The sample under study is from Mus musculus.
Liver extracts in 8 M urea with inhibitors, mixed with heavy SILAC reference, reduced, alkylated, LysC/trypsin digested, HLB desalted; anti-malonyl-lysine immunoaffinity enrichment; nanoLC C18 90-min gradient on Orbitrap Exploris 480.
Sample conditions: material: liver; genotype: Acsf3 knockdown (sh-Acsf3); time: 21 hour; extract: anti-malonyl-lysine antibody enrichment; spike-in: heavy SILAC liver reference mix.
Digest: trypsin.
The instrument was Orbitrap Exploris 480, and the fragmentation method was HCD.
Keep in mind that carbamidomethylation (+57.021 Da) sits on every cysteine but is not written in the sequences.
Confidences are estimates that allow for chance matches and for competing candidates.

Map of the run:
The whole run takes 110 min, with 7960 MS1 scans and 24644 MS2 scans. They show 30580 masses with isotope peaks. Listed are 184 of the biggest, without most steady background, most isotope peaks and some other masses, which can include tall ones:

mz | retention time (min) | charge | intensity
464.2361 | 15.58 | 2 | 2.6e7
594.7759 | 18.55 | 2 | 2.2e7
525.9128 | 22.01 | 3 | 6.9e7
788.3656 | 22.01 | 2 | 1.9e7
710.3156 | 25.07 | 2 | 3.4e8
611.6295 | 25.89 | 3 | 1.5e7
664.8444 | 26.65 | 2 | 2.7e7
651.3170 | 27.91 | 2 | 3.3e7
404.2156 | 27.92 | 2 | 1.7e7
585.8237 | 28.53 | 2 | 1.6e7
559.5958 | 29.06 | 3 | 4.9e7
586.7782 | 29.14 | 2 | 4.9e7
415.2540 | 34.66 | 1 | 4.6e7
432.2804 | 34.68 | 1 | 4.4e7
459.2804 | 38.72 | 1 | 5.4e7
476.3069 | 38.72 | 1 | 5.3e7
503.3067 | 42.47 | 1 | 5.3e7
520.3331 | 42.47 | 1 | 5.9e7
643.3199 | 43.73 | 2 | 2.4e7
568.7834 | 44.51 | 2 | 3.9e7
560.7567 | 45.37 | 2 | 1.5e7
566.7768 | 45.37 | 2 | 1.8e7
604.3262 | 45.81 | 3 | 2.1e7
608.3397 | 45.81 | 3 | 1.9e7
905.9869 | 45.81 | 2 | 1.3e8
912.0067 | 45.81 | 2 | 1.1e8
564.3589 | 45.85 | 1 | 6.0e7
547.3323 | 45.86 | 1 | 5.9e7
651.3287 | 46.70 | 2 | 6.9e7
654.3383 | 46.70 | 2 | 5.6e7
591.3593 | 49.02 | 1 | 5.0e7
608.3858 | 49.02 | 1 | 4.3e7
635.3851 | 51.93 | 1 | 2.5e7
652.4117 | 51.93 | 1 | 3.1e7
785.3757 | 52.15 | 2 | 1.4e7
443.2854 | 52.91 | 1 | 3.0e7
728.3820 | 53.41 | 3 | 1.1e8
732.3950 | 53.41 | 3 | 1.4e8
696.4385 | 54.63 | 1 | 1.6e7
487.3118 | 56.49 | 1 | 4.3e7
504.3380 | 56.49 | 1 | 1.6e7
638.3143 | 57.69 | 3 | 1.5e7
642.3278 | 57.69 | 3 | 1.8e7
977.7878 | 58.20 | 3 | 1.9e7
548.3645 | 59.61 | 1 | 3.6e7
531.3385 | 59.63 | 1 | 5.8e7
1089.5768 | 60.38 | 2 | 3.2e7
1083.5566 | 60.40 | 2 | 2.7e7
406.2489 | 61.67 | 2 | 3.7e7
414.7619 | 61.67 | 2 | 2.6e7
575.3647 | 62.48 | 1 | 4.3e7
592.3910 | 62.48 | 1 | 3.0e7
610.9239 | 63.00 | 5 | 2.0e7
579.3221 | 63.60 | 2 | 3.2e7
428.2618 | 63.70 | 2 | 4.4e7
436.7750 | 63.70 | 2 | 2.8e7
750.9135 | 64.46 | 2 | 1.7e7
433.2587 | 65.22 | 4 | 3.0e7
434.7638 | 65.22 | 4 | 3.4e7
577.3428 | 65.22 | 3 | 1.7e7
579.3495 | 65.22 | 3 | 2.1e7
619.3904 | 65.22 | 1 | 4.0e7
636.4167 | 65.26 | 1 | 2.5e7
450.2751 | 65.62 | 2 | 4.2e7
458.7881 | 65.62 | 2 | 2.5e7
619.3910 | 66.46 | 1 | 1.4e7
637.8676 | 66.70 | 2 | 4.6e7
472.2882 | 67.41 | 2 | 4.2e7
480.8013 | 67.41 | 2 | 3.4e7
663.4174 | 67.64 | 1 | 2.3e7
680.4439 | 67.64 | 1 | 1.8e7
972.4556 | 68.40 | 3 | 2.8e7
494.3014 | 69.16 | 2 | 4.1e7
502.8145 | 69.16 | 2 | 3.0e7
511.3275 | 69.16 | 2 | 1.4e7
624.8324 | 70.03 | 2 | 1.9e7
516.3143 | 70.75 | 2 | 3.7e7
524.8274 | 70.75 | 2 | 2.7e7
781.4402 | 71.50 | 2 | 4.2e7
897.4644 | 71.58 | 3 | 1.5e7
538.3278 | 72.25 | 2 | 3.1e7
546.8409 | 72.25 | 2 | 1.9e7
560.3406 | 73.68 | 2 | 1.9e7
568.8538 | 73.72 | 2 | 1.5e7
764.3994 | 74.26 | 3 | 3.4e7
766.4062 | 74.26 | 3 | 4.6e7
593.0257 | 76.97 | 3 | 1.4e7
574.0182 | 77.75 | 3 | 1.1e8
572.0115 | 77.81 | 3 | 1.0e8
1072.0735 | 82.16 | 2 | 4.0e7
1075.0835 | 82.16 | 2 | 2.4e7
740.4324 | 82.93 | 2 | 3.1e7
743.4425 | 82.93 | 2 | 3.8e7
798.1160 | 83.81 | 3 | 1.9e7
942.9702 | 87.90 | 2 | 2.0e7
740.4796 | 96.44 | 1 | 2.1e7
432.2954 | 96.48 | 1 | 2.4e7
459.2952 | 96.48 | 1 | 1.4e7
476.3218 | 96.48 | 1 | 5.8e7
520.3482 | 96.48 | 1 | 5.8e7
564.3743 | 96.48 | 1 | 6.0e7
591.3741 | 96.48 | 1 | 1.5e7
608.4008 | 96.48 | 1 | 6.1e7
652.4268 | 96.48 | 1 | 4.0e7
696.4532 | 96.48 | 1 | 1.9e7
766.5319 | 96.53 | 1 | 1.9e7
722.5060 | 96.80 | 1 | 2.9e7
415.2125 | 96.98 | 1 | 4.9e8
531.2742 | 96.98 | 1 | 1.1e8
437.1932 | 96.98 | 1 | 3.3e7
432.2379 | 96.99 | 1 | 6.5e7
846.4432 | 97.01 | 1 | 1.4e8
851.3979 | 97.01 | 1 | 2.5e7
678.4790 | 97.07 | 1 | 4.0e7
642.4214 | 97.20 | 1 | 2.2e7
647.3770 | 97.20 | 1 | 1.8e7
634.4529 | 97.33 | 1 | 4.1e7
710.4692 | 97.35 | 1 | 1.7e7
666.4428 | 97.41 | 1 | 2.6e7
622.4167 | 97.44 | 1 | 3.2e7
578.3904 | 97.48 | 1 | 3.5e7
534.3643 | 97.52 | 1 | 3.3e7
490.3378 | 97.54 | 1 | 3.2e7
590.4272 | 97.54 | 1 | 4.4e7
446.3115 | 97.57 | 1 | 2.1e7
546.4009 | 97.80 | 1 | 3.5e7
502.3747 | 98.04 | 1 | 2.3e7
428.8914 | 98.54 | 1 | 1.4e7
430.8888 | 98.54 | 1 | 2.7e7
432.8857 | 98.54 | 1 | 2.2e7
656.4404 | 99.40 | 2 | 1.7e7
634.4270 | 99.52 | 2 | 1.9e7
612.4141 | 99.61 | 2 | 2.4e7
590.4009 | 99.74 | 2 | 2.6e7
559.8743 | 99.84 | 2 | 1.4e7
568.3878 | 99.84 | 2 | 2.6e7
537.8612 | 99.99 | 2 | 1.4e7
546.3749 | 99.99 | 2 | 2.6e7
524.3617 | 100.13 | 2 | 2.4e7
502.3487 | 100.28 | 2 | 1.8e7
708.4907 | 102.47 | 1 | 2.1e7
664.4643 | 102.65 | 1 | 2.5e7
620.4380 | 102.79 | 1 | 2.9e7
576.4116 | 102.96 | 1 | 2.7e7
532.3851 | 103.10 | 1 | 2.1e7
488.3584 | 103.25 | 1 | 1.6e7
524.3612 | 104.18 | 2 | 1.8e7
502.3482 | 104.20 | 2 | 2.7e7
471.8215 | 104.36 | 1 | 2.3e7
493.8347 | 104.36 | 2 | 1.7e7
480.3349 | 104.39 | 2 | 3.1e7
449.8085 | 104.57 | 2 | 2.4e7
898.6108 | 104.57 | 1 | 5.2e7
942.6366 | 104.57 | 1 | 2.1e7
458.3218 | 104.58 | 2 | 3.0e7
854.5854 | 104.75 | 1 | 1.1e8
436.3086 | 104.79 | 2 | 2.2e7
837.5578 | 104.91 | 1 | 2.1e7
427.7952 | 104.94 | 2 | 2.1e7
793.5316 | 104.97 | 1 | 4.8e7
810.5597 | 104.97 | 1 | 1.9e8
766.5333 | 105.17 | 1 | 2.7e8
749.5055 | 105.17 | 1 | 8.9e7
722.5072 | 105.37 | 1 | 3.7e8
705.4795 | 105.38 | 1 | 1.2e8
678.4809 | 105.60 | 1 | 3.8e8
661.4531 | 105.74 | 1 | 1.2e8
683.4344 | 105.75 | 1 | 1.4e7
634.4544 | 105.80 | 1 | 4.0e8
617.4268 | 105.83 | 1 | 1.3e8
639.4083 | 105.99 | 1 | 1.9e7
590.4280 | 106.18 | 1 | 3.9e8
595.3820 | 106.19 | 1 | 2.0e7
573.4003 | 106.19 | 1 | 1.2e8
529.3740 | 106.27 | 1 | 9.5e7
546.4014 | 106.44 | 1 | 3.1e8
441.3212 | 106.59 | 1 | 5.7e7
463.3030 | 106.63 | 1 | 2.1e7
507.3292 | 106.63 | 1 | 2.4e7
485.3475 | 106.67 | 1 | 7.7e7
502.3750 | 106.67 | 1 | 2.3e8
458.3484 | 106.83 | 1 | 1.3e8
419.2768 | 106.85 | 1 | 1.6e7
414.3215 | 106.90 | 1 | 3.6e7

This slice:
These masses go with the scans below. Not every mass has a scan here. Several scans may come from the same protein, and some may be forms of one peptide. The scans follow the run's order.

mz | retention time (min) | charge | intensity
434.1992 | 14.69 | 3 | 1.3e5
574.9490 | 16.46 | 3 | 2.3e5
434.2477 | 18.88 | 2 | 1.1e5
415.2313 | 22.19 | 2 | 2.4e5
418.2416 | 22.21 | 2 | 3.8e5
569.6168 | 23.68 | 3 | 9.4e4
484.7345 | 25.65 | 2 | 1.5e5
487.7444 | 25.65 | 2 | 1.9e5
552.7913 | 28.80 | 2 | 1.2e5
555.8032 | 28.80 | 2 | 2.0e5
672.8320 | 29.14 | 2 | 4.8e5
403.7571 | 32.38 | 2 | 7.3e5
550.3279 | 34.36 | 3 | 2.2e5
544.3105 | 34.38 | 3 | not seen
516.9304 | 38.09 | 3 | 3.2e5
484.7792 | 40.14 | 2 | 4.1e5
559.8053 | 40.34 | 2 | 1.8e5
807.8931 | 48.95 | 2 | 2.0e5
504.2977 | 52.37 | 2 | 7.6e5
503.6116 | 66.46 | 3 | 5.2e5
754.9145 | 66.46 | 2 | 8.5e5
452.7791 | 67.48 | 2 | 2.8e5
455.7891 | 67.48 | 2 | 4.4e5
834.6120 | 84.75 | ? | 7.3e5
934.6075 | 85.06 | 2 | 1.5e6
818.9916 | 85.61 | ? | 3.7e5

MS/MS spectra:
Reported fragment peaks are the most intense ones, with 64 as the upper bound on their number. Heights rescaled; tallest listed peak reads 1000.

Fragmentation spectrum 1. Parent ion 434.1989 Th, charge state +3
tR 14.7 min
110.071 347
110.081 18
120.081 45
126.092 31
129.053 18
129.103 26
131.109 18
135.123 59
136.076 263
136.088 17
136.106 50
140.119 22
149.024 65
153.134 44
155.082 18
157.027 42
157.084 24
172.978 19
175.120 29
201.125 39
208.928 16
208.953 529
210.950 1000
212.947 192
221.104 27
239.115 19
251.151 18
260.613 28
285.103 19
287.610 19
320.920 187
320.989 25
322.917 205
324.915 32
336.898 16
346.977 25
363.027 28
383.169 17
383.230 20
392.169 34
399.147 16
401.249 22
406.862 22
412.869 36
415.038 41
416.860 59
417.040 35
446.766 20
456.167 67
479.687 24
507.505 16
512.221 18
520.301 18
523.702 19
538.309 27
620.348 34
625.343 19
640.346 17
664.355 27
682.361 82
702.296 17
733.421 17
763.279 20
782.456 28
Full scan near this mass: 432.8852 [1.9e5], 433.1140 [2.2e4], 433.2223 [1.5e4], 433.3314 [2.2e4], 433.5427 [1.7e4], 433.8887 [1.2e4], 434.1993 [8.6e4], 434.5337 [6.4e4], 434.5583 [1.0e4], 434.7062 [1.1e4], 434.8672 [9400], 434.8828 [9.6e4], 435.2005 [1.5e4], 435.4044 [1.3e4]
Top hit: HM(ox)NGYGSHTFK(+6)
How sure: good
Marked peaks: 110.071 = imm(H), 136.076 = imm(Y), 682.361 = y6, 456.167 = b4, 135.123 = y1-H2O, 136.106 = y1-NH3, 120.081 = imm(F), 153.134 = y1, 201.125 = y3^2+, 412.869 = p-CH4SO^3+, 392.169 = b4-CH4SO, 538.309 = y4, 664.355 = y6-H2O, 221.104 = b2-CH4SO, 401.249 = y3, 763.279 = b7, 285.103 = b2, 625.343 = y5, 520.301 = y4-H2O, 383.169 = internal GSHT, 399.147 = b3

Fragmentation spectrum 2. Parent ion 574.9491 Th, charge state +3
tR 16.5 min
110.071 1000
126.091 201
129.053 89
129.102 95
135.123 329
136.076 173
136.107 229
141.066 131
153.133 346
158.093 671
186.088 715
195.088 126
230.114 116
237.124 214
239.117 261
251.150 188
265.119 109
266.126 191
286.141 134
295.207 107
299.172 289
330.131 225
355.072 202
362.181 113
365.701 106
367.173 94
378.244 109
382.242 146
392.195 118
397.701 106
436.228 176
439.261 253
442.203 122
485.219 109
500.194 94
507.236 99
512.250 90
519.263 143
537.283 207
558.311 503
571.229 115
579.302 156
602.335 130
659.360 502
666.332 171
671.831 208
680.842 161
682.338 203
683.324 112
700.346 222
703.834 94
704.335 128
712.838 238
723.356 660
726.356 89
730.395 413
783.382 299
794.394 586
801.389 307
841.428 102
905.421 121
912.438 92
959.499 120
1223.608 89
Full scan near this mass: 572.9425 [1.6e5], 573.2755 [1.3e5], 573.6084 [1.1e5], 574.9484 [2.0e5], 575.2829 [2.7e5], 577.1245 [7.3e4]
Top hit: NAIHTYTQAGSHM(ox)AAK(+6)
How sure: firm
Marked peaks: 110.071 = imm(H), 186.088 = b2, 158.093 = a2, 723.356 = y7, 794.394 = y8, 659.360 = y7-CH4SO, 730.395 = y8-CH4SO, 153.133 = y1, 135.123 = y1-H2O, 801.389 = b7, 783.382 = b7-H2O, 299.172 = b3, 712.838 = y13^2+, 136.107 = y1-NH3, 700.346 = b6, 237.124 = internal TY-CO, 537.283 = b5, 682.338 = b6-H2O, 251.150 = internal IH, 436.228 = b4, 136.076 = imm(Y), 666.332 = y6, 680.842 = y13-CH4SO^2+, 579.302 = y5, 519.263 = b5-H2O, 602.335 = y6-CH4SO, 704.335 = y13-H2O^2+ 13C, 905.421 = y9-NH3, 959.499 = y10-CH4SO, 392.195 = b7-H2O^2+, 230.114 = internal TQ, 362.181 = y7^2+, 378.244 = y4-CH4SO, 265.119 = internal TY, 295.207 = y3, 365.701 = y8-CH4SO^2+, 397.701 = y8^2+, 703.834 = y13-H2O^2+, 512.250 = y10^2+, 1223.608 = y12-CH4SO

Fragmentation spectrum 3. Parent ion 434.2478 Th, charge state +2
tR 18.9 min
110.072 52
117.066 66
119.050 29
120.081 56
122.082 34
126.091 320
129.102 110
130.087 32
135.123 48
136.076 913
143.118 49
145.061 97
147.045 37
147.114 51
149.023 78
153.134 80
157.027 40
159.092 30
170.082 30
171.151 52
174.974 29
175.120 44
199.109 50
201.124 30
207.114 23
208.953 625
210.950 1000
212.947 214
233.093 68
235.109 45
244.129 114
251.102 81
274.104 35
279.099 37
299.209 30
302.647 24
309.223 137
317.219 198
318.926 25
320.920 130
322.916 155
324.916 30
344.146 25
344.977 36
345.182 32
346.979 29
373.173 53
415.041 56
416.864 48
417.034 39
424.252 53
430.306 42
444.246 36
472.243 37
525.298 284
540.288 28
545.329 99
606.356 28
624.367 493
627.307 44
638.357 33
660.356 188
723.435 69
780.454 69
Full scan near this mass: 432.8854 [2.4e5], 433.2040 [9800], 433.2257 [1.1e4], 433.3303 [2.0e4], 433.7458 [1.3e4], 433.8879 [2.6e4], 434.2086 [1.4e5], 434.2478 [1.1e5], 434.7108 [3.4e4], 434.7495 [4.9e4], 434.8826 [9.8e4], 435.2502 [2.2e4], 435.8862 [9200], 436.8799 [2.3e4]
Top hit: SGVVTDGVK(+6)
How sure: firm
Marked peaks: 624.367 = y6, 525.298 = y5, 309.223 = y3, 244.129 = b3, 145.061 = b2, 153.134 = y1, 780.454 = y8, 723.435 = y7, 117.066 = a2, 424.252 = y4, 373.173 = internal VTDG, 135.123 = y1-H2O, 444.246 = b5, 274.104 = internal TDG, 606.356 = y6-H2O

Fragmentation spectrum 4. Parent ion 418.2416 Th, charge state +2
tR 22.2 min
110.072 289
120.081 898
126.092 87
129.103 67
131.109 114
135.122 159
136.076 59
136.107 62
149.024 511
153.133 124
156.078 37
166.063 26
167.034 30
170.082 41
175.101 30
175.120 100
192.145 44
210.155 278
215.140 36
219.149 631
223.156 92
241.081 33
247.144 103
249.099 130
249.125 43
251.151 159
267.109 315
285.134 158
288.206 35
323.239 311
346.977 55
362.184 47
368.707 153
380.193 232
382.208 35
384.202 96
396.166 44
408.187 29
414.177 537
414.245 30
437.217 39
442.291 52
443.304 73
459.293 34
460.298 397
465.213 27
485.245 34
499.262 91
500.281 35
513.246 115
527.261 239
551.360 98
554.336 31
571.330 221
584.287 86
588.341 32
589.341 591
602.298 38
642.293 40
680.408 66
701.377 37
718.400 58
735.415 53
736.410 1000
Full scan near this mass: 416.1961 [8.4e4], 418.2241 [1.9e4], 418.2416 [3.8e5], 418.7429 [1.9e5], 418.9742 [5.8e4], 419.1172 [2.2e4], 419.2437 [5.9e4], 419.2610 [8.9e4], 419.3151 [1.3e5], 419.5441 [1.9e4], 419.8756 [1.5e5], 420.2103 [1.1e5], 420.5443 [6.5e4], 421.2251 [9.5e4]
Top hit: VFEHIGK(+6)
How sure: firm
Marked peaks: 736.410 = y6, 120.081 = imm(F), 219.149 = a2, 589.341 = y5, 414.177 = internal FEH, 460.298 = y4, 267.109 = internal EH, 323.239 = y3, 110.072 = imm(H), 210.155 = y2, 527.261 = internal FEHI, 380.193 = internal EHI, 571.330 = y5-H2O, 135.122 = y1-H2O, 251.151 = internal HI, 368.707 = y6^2+, 249.099 = internal EH-H2O, 153.133 = y1, 513.246 = b4, 247.144 = b2, 223.156 = internal HI-CO, 136.107 = y1-NH3, 718.400 = y6-H2O, 442.291 = y4-H2O, 362.184 = internal EHI-H2O, 192.145 = y2-H2O, 396.166 = internal FEH-H2O, 437.217 = internal EHIG

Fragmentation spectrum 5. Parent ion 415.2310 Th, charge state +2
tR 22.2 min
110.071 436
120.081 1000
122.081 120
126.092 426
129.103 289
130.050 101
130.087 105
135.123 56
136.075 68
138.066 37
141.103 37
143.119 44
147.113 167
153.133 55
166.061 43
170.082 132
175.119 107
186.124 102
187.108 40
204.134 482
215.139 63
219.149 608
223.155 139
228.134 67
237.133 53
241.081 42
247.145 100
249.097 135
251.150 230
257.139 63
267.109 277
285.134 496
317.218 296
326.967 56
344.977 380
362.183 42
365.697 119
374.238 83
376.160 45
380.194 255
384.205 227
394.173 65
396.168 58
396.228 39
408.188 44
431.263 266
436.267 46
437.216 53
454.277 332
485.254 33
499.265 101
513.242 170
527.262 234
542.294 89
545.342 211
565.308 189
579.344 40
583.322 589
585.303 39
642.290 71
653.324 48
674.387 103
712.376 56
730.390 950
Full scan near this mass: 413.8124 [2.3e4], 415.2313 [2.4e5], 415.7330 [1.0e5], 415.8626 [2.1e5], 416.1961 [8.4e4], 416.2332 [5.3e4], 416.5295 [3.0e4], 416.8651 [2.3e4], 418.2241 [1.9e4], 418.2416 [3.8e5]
Compared with scan 4, the neutral mass is about 6.02 Da lighter. The peaks in common include scan 4's b2 and b4. Shifted by that mass: scan 4's y1 to 147.113, y2 to 204.134, y3 to 317.218, y4 to 454.277, y5 to 583.322.
Top hit: VFEHIGK
How sure: firm
Marked peaks: 120.081 = imm(F), 730.390 = y6, 219.149 = a2, 583.322 = y5, 204.134 = y2, 110.071 = imm(H), 454.277 = y4, 317.218 = y3, 129.103 = y1-H2O, 267.109 = internal EH, 380.194 = internal EHI, 527.262 = internal FEHI, 251.150 = internal HI, 565.308 = y5-H2O, 513.242 = b4, 147.113 = y1, 223.155 = internal HI-CO, 249.097 = internal EH-H2O, 365.697 = y6^2+, 130.087 = y1-NH3, 186.124 = y2-H2O, 247.145 = b2, 712.376 = y6-H2O, 437.216 = internal EHIG, 436.267 = y4-H2O, 362.183 = internal EHI-H2O, 187.108 = y2-NH3, 485.254 = a4

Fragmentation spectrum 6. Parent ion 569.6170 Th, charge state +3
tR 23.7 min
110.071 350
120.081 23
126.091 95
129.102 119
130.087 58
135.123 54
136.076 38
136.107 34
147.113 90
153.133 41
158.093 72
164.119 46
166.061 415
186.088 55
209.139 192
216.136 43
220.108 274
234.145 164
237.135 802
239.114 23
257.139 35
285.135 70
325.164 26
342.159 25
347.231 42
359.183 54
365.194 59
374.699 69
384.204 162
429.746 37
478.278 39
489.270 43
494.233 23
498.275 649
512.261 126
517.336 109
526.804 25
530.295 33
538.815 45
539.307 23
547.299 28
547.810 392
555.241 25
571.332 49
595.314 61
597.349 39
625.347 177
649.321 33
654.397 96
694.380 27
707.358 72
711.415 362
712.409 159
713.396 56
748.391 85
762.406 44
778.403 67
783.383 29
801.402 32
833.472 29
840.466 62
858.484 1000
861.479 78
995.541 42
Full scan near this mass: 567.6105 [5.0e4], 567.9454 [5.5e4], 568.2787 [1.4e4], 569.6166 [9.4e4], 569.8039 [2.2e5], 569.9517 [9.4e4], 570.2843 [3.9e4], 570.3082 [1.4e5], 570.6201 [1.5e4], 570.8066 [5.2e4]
Relative to scan 2, this peptide measures about 16.00 Da lighter. The peaks in common include scan 2's b2, b7 and y1. Moved by the same mass: scan 2's y7 to 707.358, y8 to 778.403.
Top hit: NAIHTYTQAGSHMAAK(+6)
How sure: tentative
Marked peaks: 110.071 = imm(H), 158.093 = a2, 707.358 = y7, 778.403 = y8, 186.088 = b2, 135.123 = y1-H2O, 153.133 = y1, 136.076 = imm(Y), 136.107 = y1-NH3, 801.402 = b7, 783.383 = b7-H2O, 342.159 = b6-NH3^2+

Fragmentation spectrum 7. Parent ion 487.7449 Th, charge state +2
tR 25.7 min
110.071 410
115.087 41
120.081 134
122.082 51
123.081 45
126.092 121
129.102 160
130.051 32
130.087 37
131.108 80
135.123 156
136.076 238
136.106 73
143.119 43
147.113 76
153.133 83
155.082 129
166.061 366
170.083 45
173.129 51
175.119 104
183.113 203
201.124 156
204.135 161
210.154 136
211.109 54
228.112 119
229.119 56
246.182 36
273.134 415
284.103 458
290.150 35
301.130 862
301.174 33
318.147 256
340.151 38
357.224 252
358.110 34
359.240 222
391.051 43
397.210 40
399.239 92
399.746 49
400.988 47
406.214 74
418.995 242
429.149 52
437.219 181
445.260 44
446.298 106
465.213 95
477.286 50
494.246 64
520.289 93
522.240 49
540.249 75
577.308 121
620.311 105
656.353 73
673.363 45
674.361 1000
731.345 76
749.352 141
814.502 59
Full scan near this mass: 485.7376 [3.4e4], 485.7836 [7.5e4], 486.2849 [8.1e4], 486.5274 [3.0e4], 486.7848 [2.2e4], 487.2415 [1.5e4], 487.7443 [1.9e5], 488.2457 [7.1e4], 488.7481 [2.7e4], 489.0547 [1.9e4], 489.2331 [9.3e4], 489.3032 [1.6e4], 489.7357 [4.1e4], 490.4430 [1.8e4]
Top hit: YHPGYFGK(+6)
How sure: firm
Marked peaks: 674.361 = y6, 301.130 = b2, 273.134 = a2, 110.071 = imm(H), 318.147 = internal PGY, 357.224 = y3, 136.076 = imm(Y), 135.123 = y1-H2O, 210.154 = y2, 120.081 = imm(F), 155.082 = internal PG, 577.308 = y5, 465.213 = internal PGYF, 520.289 = y4, 153.133 = y1, 406.214 = y7^2+, 136.106 = y1-NH3

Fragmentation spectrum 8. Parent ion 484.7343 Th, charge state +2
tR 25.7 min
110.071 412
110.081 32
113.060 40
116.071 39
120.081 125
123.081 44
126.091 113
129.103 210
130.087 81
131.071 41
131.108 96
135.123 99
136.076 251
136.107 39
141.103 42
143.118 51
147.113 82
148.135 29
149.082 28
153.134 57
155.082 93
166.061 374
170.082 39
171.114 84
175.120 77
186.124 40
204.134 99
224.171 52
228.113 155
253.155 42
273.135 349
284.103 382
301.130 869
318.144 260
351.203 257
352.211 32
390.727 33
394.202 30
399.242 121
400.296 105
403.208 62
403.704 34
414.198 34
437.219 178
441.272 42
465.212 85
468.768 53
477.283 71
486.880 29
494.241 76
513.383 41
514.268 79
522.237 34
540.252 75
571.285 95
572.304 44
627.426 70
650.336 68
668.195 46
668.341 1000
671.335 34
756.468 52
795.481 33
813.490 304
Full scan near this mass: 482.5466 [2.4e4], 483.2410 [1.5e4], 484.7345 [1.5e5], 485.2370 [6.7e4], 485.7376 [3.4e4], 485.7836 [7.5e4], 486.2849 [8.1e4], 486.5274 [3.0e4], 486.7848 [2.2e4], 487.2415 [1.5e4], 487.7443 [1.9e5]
Compared with scan 7, this peptide measures about 6.02 Da lighter. The peaks in common include that scan's b2. Moved by the same mass: that scan's y1 to 147.113, y2 to 204.134, y3 to 351.203, y4 to 514.268, y5 to 571.285.
Top hit: YHPGYFGK
How sure: firm
Marked peaks: 668.341 = y6, 301.130 = b2, 110.071 = imm(H), 273.135 = a2, 318.144 = internal PGY, 351.203 = y3, 136.076 = imm(Y), 129.103 = y1-H2O, 120.081 = imm(F), 204.134 = y2, 571.285 = y5, 155.082 = internal PG, 465.212 = internal PGYF, 147.113 = y1, 130.087 = y1-NH3, 514.268 = y4, 403.208 = y7^2+, 186.124 = y2-H2O, 522.237 = internal PGYFG

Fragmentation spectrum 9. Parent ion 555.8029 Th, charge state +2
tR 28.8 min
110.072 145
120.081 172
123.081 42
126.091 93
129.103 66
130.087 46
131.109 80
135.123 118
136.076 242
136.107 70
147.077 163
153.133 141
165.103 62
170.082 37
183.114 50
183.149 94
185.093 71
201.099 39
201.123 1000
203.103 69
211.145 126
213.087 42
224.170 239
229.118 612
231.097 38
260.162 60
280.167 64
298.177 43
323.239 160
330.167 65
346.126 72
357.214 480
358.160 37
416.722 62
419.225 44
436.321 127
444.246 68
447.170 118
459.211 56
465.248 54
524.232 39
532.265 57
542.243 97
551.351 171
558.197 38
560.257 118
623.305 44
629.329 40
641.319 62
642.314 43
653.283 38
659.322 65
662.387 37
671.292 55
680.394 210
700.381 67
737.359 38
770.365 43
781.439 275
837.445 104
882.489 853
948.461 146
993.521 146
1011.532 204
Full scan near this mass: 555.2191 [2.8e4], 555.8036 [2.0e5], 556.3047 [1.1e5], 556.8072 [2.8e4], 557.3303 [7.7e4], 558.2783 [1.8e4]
Top hit: VETTEDLVAK(+6)
How sure: firm
Marked peaks: 201.123 = a2, 882.489 = y8, 229.118 = b2, 781.439 = y7, 224.170 = y2, 680.394 = y6, 1011.532 = y9, 551.351 = y5, 323.239 = y3, 993.521 = y9-H2O, 153.133 = y1, 436.321 = y4, 447.170 = internal TTED, 135.123 = y1-H2O, 560.257 = b5, 542.243 = b5-H2O, 346.126 = internal TED, 185.093 = internal TT-H2O, 136.107 = y1-NH3, 203.103 = internal TT, 330.167 = b3, 532.265 = a5, 459.211 = internal TEDL, 770.365 = b7-H2O, 213.087 = internal ET-H2O, 231.097 = internal ET, 358.160 = internal EDL, 662.387 = y6-H2O

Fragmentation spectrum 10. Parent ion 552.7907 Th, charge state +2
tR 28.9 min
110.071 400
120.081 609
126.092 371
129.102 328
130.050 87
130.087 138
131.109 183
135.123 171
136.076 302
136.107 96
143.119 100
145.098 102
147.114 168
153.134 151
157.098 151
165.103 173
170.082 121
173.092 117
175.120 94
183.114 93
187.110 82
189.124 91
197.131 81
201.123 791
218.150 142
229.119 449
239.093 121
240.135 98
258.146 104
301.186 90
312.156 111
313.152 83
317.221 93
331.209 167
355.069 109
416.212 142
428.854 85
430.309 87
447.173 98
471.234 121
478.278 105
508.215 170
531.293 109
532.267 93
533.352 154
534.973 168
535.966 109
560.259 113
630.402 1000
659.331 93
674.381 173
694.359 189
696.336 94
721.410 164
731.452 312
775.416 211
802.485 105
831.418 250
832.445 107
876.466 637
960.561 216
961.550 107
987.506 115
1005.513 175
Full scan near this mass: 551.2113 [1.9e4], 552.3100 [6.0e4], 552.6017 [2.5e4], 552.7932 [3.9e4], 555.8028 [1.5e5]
Against scan 9, the neutral mass is about 6.02 Da lighter. Shared peaks include scan 9's b2 and b5. Moved by the same mass: scan 9's y1 to 147.114, y2 to 218.150, y3 to 317.221, y6 to 674.381, y7 to 775.416.
Top hit: VETTEDLVAK
How sure: firm
Marked peaks: 201.123 = a2, 876.466 = y8, 229.119 = b2, 129.102 = y1-H2O, 775.416 = y7, 1005.513 = y9, 674.381 = y6, 147.114 = y1, 218.150 = y2, 130.087 = y1-NH3, 987.506 = y9-H2O, 560.259 = b5, 312.156 = b3-H2O, 447.173 = internal TTED, 532.267 = a5, 317.221 = y3, 430.309 = y4

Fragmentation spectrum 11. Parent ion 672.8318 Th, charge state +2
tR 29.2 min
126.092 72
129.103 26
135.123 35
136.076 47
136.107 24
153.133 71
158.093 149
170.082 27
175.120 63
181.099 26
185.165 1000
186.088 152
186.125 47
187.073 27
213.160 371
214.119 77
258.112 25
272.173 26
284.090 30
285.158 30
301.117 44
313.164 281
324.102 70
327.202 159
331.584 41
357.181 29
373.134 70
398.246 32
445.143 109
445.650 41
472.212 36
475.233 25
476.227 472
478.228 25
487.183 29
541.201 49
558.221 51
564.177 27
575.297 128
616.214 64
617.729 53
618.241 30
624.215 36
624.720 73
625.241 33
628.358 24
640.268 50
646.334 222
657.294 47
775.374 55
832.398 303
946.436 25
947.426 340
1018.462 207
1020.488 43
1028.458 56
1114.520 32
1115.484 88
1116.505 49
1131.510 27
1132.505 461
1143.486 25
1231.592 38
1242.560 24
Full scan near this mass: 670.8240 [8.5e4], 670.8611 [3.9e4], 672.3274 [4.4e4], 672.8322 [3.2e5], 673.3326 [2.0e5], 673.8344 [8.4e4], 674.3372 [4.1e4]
Top hit: LVNADGEAVYCK(+6)
How sure: firm
Marked peaks: 185.165 = a2, 476.227 = y3, 1132.505 = y10, 213.160 = b2, 947.426 = y8, 832.398 = y7, 313.164 = y2, 646.334 = y5, 1018.462 = y9, 327.202 = b3, 186.088 = internal NA, 158.093 = internal NA-CO, 575.297 = y4, 1115.484 = y10-NH3, 214.119 = internal VN, 153.133 = y1, 373.134 = internal ADGE, 324.102 = internal YC, 775.374 = y6, 136.076 = imm(Y), 186.125 = internal VN-CO, 301.117 = internal NAD, 135.123 = y1-H2O, 285.158 = internal VNA, 187.073 = internal AD, 136.107 = y1-NH3

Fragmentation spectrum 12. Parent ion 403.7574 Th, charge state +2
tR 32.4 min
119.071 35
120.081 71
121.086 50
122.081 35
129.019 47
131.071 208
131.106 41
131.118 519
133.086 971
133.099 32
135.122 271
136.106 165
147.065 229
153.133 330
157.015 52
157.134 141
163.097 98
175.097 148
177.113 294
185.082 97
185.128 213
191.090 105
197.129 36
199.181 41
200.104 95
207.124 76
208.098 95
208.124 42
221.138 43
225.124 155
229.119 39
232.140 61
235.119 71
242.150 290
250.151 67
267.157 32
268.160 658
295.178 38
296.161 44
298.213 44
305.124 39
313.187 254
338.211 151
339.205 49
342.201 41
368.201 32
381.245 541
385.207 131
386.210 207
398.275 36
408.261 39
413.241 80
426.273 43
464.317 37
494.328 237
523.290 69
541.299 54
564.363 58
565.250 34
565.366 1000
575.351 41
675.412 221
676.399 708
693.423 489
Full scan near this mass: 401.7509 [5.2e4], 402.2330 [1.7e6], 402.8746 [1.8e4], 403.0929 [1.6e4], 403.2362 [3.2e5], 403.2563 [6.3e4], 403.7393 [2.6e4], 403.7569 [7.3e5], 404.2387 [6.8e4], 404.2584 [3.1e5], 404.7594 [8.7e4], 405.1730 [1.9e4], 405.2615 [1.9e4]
Top hit: IQALLDK(+6)
How sure: firm
Marked peaks: 565.366 = y5, 676.399 = y6-NH3, 268.160 = y2, 381.245 = y3, 693.423 = y6, 153.133 = y1, 242.150 = b2, 135.122 = y1-H2O, 313.187 = b3, 494.328 = y4, 675.412 = y6-H2O, 185.128 = internal AL, 136.106 = y1-NH3, 225.124 = b2-NH3, 338.211 = y6-H2O^2+, 157.134 = internal AL-CO, 200.104 = internal QA, 413.241 = internal ALLD, 250.151 = y2-H2O, 296.161 = b3-NH3, 298.213 = internal ALL, 426.273 = b4, 342.201 = internal LLD, 229.119 = internal LD, 408.261 = b4-H2O, 295.178 = b3-H2O, 398.275 = a4

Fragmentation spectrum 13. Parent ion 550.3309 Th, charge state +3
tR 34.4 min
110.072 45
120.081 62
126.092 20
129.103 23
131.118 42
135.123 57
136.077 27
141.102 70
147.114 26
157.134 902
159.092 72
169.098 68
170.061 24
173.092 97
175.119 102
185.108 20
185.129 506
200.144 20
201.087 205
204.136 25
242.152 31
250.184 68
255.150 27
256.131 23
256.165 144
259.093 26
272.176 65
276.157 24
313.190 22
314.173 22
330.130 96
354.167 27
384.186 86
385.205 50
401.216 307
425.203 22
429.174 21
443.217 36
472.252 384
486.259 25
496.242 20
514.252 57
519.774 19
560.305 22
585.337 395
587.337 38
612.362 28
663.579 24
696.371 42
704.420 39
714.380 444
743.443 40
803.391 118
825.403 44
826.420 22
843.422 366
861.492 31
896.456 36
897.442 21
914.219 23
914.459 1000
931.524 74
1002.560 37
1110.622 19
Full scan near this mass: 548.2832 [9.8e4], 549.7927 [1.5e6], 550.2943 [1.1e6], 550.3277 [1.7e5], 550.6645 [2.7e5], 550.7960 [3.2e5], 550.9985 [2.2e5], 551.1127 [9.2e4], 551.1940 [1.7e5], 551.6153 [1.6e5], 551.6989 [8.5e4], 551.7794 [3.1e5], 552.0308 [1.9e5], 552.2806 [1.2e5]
Top hit: no peptide assigned

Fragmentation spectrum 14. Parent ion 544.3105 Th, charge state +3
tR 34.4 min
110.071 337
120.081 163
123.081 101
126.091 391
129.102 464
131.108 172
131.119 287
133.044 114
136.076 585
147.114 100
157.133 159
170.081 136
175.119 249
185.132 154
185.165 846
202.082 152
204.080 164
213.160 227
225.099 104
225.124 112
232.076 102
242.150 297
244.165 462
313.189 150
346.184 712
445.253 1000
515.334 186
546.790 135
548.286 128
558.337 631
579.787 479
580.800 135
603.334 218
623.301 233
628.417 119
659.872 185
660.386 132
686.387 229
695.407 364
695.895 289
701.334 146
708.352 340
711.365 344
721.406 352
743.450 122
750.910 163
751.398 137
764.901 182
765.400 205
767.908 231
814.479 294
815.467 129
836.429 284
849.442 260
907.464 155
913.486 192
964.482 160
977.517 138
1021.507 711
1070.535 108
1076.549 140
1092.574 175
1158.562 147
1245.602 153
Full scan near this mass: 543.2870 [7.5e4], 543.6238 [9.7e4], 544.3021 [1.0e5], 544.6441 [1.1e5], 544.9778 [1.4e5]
Compared with scan 12, this peptide measures about 824.41 Da heavier. The peaks in common include that scan's b2 and b3. Shifted by that mass: that scan's y2 to 1092.574 (y9 here).
Top hit: IQALLDKYNAEKPK
How sure: firm
Marked peaks: 136.076 = imm(Y), 129.102 = y1-H2O, 244.165 = y2, 242.150 = b2, 849.442 = y7, 686.387 = y6, 603.334 = y10^2+, 659.872 = y11^2+, 1092.574 = y9, 750.910 = y13-NH3^2+, 313.189 = b3, 546.790 = y9^2+, 225.124 = b2-NH3, 147.114 = y1

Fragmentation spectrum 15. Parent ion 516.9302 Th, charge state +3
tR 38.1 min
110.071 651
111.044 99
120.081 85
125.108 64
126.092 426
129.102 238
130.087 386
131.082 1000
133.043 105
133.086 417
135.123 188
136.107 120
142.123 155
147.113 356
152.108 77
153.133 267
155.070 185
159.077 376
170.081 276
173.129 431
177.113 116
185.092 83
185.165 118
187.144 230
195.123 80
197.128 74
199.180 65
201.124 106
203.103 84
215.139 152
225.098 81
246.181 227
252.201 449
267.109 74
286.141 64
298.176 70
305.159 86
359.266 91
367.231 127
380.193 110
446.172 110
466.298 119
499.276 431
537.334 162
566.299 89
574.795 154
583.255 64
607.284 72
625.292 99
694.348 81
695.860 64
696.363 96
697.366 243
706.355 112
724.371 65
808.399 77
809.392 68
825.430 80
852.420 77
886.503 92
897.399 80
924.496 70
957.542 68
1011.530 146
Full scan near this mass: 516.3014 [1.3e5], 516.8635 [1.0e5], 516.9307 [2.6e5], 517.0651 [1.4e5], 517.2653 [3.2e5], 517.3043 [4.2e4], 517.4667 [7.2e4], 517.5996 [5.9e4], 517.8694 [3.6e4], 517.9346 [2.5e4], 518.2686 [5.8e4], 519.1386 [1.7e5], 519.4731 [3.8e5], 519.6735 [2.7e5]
Top hit: SALEHSVQCAVDVK(+6)
How sure: firm
Marked peaks: 131.082 = a2, 110.071 = imm(H), 252.201 = y2, 159.077 = b2, 153.133 = y1, 697.366 = y6, 135.123 = y1-H2O, 537.334 = y5, 574.795 = y10^2+, 1011.530 = y9, 367.231 = y3, 136.107 = y1-NH3, 466.298 = y4, 706.355 = b7-H2O, 380.193 = internal LEH, 446.172 = internal CAVD, 133.043 = imm(C(cam)), 625.292 = b6, 696.363 = y12^2+ 13C, 225.098 = internal HS, 825.430 = y7, 808.399 = y7-NH3, 852.420 = b8, 267.109 = internal EH, 607.284 = b6-H2O, 924.496 = y8, 724.371 = b7, 286.141 = internal AVD, 695.860 = y12^2+

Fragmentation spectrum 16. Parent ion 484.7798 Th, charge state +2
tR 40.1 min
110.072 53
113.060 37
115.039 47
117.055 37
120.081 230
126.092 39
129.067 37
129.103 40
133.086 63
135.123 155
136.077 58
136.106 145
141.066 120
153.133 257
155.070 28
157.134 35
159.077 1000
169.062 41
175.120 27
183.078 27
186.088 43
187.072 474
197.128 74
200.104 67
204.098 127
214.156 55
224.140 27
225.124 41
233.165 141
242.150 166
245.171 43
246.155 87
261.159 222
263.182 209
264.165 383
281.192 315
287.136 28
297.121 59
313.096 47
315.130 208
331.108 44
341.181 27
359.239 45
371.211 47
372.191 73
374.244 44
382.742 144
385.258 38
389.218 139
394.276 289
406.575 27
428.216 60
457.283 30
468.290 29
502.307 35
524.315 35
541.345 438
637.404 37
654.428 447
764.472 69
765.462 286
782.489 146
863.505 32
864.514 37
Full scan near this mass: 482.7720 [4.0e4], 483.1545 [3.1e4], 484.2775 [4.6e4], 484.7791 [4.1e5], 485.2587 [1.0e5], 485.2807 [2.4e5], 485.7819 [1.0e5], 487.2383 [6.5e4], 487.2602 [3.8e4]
Top hit: DAQLFIQK(+6)
How sure: firm
Marked peaks: 159.077 = a2, 187.072 = b2, 654.428 = y5, 541.345 = y4, 264.165 = y2-NH3, 281.192 = y2, 394.276 = y3, 765.462 = y6-NH3, 153.133 = y1, 120.081 = imm(F), 261.159 = internal LF, 263.182 = y2-H2O, 315.130 = b3, 242.150 = internal QL, 135.123 = y1-H2O, 782.489 = y6, 136.106 = y1-NH3, 233.165 = internal LF-CO, 389.218 = internal QLF, 200.104 = internal AQ, 428.216 = b4, 297.121 = b3-H2O, 214.156 = internal QL-CO, 374.244 = internal LFI, 169.062 = b2-H2O, 637.404 = y5-NH3, 502.307 = internal QLFI, 524.315 = y4-NH3, 287.136 = a3

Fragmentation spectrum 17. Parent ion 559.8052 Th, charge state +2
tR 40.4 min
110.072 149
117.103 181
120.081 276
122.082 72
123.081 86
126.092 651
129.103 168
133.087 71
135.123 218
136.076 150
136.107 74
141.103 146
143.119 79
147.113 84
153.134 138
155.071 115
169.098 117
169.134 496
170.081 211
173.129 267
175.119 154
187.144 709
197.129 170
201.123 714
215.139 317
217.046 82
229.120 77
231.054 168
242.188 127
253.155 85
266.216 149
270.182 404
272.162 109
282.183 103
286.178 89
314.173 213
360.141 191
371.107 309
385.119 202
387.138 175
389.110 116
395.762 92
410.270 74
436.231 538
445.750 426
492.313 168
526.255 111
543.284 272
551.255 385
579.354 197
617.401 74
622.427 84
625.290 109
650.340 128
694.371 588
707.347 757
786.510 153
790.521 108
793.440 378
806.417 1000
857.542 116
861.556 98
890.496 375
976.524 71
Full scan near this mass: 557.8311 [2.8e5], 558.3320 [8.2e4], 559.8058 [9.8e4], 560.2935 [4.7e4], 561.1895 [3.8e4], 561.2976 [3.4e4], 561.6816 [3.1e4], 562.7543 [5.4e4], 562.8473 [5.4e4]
Top hit: DIPVDSPELK(+6)
How sure: firm
Marked peaks: 201.123 = a2, 694.371 = y6, 445.750 = y8^2+, 793.440 = y7, 890.496 = y8, 135.123 = y1-H2O, 579.354 = y5, 492.313 = y4, 266.216 = y2, 153.134 = y1, 229.120 = b2, 136.107 = y1-NH3

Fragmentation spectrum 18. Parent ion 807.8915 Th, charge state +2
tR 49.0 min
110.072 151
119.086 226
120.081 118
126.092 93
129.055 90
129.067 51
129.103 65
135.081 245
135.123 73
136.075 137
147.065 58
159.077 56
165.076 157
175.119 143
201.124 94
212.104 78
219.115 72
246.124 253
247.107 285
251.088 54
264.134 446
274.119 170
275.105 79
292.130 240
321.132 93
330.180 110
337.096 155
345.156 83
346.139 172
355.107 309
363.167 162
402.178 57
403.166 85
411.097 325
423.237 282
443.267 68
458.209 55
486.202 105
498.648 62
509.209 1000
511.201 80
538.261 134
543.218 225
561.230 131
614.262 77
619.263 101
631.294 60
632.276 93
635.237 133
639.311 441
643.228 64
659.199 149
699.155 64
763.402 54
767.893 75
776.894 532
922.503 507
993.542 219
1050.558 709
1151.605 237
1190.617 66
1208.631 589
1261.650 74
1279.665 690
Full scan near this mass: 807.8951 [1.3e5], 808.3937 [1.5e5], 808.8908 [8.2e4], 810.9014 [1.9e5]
Top hit: QYAGTGALK(mal)TDFTR
How sure: good
Marked peaks: 264.134 = a2, 639.311 = y5, 423.237 = y3, 292.130 = b2, 346.139 = b3-NH3, 274.119 = b2-H2O, 363.167 = b3, 175.119 = y1, 136.075 = imm(Y), 538.261 = y4, 561.230 = b6-NH3, 120.081 = imm(F), 403.166 = b4-NH3, 345.156 = b3-H2O, 275.105 = b2-NH3, 402.178 = b4-H2O

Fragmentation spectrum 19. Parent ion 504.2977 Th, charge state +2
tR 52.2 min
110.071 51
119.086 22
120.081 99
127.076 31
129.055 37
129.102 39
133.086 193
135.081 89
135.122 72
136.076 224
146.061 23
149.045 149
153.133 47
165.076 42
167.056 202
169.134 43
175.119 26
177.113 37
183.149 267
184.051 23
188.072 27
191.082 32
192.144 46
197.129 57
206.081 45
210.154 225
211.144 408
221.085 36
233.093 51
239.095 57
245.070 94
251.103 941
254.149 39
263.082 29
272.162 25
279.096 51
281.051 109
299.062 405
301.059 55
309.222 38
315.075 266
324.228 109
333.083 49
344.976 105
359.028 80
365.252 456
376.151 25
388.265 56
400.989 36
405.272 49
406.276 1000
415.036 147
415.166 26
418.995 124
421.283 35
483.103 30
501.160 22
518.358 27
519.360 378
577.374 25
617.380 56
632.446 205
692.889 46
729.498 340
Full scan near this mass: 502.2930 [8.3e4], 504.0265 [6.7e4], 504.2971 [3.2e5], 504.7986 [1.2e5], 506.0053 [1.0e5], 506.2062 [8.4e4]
Top hit: DYPLIPVGK(+6)
How sure: firm
Marked peaks: 406.276 = y4, 251.103 = a2, 365.252 = y7^2+, 211.144 = internal PL, 519.360 = y5, 729.498 = y7, 183.149 = internal PL-CO, 210.154 = y2, 136.076 = imm(Y), 632.446 = y6, 324.228 = internal PLI, 135.122 = y1-H2O, 197.129 = internal PV, 388.265 = y4-H2O, 279.096 = b2, 153.133 = y1, 192.144 = y2-H2O, 169.134 = internal PV-CO, 254.149 = internal PVG, 309.222 = y3, 421.283 = internal PLIP, 376.151 = b3, 577.374 = internal PLIPVG

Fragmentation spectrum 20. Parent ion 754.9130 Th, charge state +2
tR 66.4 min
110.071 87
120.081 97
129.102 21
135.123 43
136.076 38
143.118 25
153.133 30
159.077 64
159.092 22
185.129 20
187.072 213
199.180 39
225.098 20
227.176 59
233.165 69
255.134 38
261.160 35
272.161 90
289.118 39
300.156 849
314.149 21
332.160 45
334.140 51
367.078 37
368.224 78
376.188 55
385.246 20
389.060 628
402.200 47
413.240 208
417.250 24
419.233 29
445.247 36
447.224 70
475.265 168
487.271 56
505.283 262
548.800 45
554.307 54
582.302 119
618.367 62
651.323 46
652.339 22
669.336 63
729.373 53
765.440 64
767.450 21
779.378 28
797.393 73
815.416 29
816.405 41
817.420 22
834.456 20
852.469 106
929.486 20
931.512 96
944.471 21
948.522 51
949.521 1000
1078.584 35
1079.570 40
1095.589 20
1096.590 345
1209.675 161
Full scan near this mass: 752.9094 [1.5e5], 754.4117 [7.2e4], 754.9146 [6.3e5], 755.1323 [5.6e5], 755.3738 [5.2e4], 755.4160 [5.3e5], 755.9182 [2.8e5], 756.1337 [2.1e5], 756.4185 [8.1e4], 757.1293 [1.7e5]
Top hit: DAILFPSFIHSQK(+6)
How sure: fair
Also possible: DALLFPSFIHSQK(+6) (speculative)
The I/L forms fit the peaks equally well.
Marked peaks, taking the likeliest candidate: 949.521 = y8, 300.156 = b3, 1096.590 = y9, 505.283 = y4, 187.072 = b2, 413.240 = b4, 475.265 = y8^2+, 1209.675 = y10, 582.302 = internal PSFIH, 852.469 = y7, 120.081 = imm(F), 931.512 = y8-H2O, 272.161 = a3, 110.071 = imm(H), 368.224 = y3, 233.165 = internal LF-CO, 159.077 = a2, 765.440 = y6, 669.336 = internal PSFIHS, 618.367 = y5, 227.176 = internal IL, 487.271 = y4-H2O, 548.800 = y9^2+, 332.160 = internal FPS, 135.123 = y1-H2O, 1079.570 = y9-NH3, 199.180 = internal IL-CO, 445.247 = internal LFPS, 1078.584 = y9-H2O, 261.160 = internal LF, 153.133 = y1, 314.149 = internal FPS-H2O, 385.246 = a4, 834.456 = y7-H2O, 185.129 = internal AI, 225.098 = internal HS

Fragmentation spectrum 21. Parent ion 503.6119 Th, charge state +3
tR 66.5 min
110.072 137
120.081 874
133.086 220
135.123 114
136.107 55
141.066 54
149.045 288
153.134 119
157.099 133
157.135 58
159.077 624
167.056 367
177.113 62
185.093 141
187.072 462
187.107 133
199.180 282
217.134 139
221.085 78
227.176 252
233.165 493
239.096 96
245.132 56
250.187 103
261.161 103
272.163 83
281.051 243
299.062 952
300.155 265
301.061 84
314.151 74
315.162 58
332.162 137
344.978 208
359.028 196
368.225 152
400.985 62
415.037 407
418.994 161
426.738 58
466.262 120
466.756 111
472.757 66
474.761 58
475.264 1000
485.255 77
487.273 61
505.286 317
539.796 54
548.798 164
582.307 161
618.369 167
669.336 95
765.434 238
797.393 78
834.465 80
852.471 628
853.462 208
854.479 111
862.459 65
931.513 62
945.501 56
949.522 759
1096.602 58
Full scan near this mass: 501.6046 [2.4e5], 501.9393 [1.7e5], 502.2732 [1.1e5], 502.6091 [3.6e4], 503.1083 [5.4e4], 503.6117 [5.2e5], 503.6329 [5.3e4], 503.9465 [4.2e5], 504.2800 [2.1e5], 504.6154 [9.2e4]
Top hit: DAILFPSFIHSQK(+6)
How sure: fair
Also possible: DALLFPSFIHSQK(+6) (speculative)
The I/L forms fit the peaks equally well.
Marked peaks, taking the likeliest candidate: 475.264 = y8^2+, 120.081 = imm(F), 949.522 = y8, 852.471 = y7, 159.077 = a2, 233.165 = internal LF-CO, 187.072 = b2, 505.286 = y4, 199.180 = internal IL-CO, 300.155 = b3, 227.176 = internal IL, 765.434 = y6, 618.369 = y5, 548.798 = y9^2+, 582.307 = internal PSFIH, 368.225 = y3, 185.093 = internal PS, 332.162 = internal FPS, 110.072 = imm(H), 157.099 = internal PS-CO, 466.262 = y8-H2O^2+, 153.134 = y1, 135.123 = y1-H2O, 466.756 = y8-NH3^2+, 261.161 = internal LF, 669.336 = internal PSFIHS, 272.163 = a3, 834.465 = y7-H2O, 485.255 = internal SFIH, 314.151 = internal FPS-H2O, 931.513 = y8-H2O, 487.273 = y4-H2O, 1096.602 = y9, 426.738 = y7^2+, 136.107 = y1-NH3, 539.796 = y9-H2O^2+

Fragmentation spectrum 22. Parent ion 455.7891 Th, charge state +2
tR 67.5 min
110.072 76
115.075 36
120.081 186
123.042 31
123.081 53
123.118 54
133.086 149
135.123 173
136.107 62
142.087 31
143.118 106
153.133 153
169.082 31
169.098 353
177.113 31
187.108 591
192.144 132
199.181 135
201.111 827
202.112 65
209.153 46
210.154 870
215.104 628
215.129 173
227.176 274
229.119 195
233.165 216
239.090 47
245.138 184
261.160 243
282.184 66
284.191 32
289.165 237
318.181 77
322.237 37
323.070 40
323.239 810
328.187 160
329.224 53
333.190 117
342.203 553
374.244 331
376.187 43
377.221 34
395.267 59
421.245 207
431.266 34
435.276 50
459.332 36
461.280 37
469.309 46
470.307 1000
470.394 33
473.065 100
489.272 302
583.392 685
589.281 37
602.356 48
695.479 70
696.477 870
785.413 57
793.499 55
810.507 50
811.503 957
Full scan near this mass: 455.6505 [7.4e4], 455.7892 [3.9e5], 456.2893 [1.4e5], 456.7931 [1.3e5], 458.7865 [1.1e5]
Top hit: VDLLFLGK(+6)
How sure: firm
Marked peaks: 470.307 = y4, 811.503 = y7, 696.477 = y6, 210.154 = y2, 323.239 = y3, 583.392 = y5, 215.104 = b2, 187.108 = a2, 342.203 = internal DLL, 374.244 = internal LLF, 489.272 = internal DLLF, 227.176 = internal LL, 261.160 = internal LF, 233.165 = internal LF-CO, 229.119 = internal DL, 120.081 = imm(F), 135.123 = y1-H2O, 328.187 = b3, 153.133 = y1, 199.181 = internal LL-CO, 192.144 = y2-H2O, 318.181 = internal FLG, 136.107 = y1-NH3, 793.499 = y7-H2O, 431.266 = internal LFLG

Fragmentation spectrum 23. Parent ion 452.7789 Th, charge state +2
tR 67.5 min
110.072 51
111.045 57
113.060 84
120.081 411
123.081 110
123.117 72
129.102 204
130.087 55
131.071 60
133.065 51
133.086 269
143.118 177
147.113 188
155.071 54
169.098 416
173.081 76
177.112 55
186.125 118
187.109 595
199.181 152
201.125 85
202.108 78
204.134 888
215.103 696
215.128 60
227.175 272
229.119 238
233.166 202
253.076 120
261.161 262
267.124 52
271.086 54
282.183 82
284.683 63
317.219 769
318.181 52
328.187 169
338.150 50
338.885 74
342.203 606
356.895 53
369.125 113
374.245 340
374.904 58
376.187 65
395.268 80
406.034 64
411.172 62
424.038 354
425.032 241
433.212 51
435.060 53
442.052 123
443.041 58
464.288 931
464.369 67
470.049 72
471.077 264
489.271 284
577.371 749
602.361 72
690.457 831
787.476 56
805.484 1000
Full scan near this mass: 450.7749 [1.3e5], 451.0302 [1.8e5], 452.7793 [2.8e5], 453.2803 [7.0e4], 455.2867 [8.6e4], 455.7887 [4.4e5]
Relative to scan 22, this peptide measures about 6.02 Da lighter. Shared peaks include scan 22's b2 and b3. Shifted by that mass: that scan's y1 to 147.113, y2 to 204.134, y3 to 317.219, y4 to 464.288, y5 to 577.371.
Top hit: VDLLFLGK
How sure: firm
Marked peaks: 805.484 = y7, 464.288 = y4, 204.134 = y2, 690.457 = y6, 317.219 = y3, 577.371 = y5, 215.103 = b2, 342.203 = internal DLL, 187.109 = a2, 120.081 = imm(F), 374.245 = internal LLF, 489.271 = internal DLLF, 227.175 = internal LL, 261.161 = internal LF, 229.119 = internal DL, 129.102 = y1-H2O, 233.166 = internal LF-CO, 147.113 = y1, 328.187 = b3, 199.181 = internal LL-CO, 186.125 = y2-H2O, 201.125 = internal DL-CO, 787.476 = y7-H2O, 130.087 = y1-NH3, 318.181 = internal FLG

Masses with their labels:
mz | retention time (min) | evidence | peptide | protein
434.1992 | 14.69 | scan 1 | HM(ox)NGYGSHTFK(+6) | Cat
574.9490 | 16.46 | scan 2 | NAIHTYTQAGSHM(ox)AAK(+6) | Cat
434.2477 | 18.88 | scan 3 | SGVVTDGVK(+6) | Etfb
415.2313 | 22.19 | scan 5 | VFEHIGK | Cat
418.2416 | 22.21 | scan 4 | VFEHIGK(+6) | Cat
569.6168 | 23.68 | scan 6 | NAIHTYTQAGSHMAAK(+6) (uncertain) | Cat, if the peptide is right
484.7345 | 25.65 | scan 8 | YHPGYFGK | Rpl27a
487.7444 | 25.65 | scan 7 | YHPGYFGK(+6) | Rpl27a
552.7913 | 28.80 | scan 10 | VETTEDLVAK | Etfb
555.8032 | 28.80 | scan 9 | VETTEDLVAK(+6) | Etfb
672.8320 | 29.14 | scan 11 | LVNADGEAVYCK(+6) | Cat
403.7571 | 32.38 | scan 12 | IQALLDK(+6) | Cat
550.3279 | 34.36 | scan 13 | unknown | -
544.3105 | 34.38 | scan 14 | IQALLDKYNAEKPK | Cat
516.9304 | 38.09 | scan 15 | SALEHSVQCAVDVK(+6) | Cat
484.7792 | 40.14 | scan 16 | DAQLFIQK(+6) | Cat
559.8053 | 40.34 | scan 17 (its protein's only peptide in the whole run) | DIPVDSPELK(+6) | Kng1 (rests on one peptide)
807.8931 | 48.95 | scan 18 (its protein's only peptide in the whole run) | QYAGTGALK(mal)TDFTR | Sacm1l (rests on one peptide)
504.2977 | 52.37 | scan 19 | DYPLIPVGK(+6) | Cat
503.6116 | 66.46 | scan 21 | DAILFPSFIHSQK(+6) (I or L uncertain) | Cat
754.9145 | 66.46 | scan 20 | DAILFPSFIHSQK(+6) (I or L uncertain) | Cat
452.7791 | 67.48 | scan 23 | VDLLFLGK | Etfb
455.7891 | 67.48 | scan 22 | VDLLFLGK(+6) | Etfb
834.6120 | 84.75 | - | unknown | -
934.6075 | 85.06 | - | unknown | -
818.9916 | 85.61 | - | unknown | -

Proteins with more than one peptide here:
- Scans 1, 2, 4, 5, 11, 12, 14, 15, 16, 19, 20 and 21: 10 peptides of Catalase (Cat, P24270). These scans cover residues 99-105, 157-169, 211-233, 307-315, 417-430, 469-476 and 493-522 of its 527 residues. Scan 6 may belong here too.
- Scans 3, 9, 10, 22 and 23: 3 peptides of Electron transfer flavoprotein subunit beta (Etfb, Q9DCW4). These scans cover residues 27-35, 117-124 and 239-248 of its 255 residues.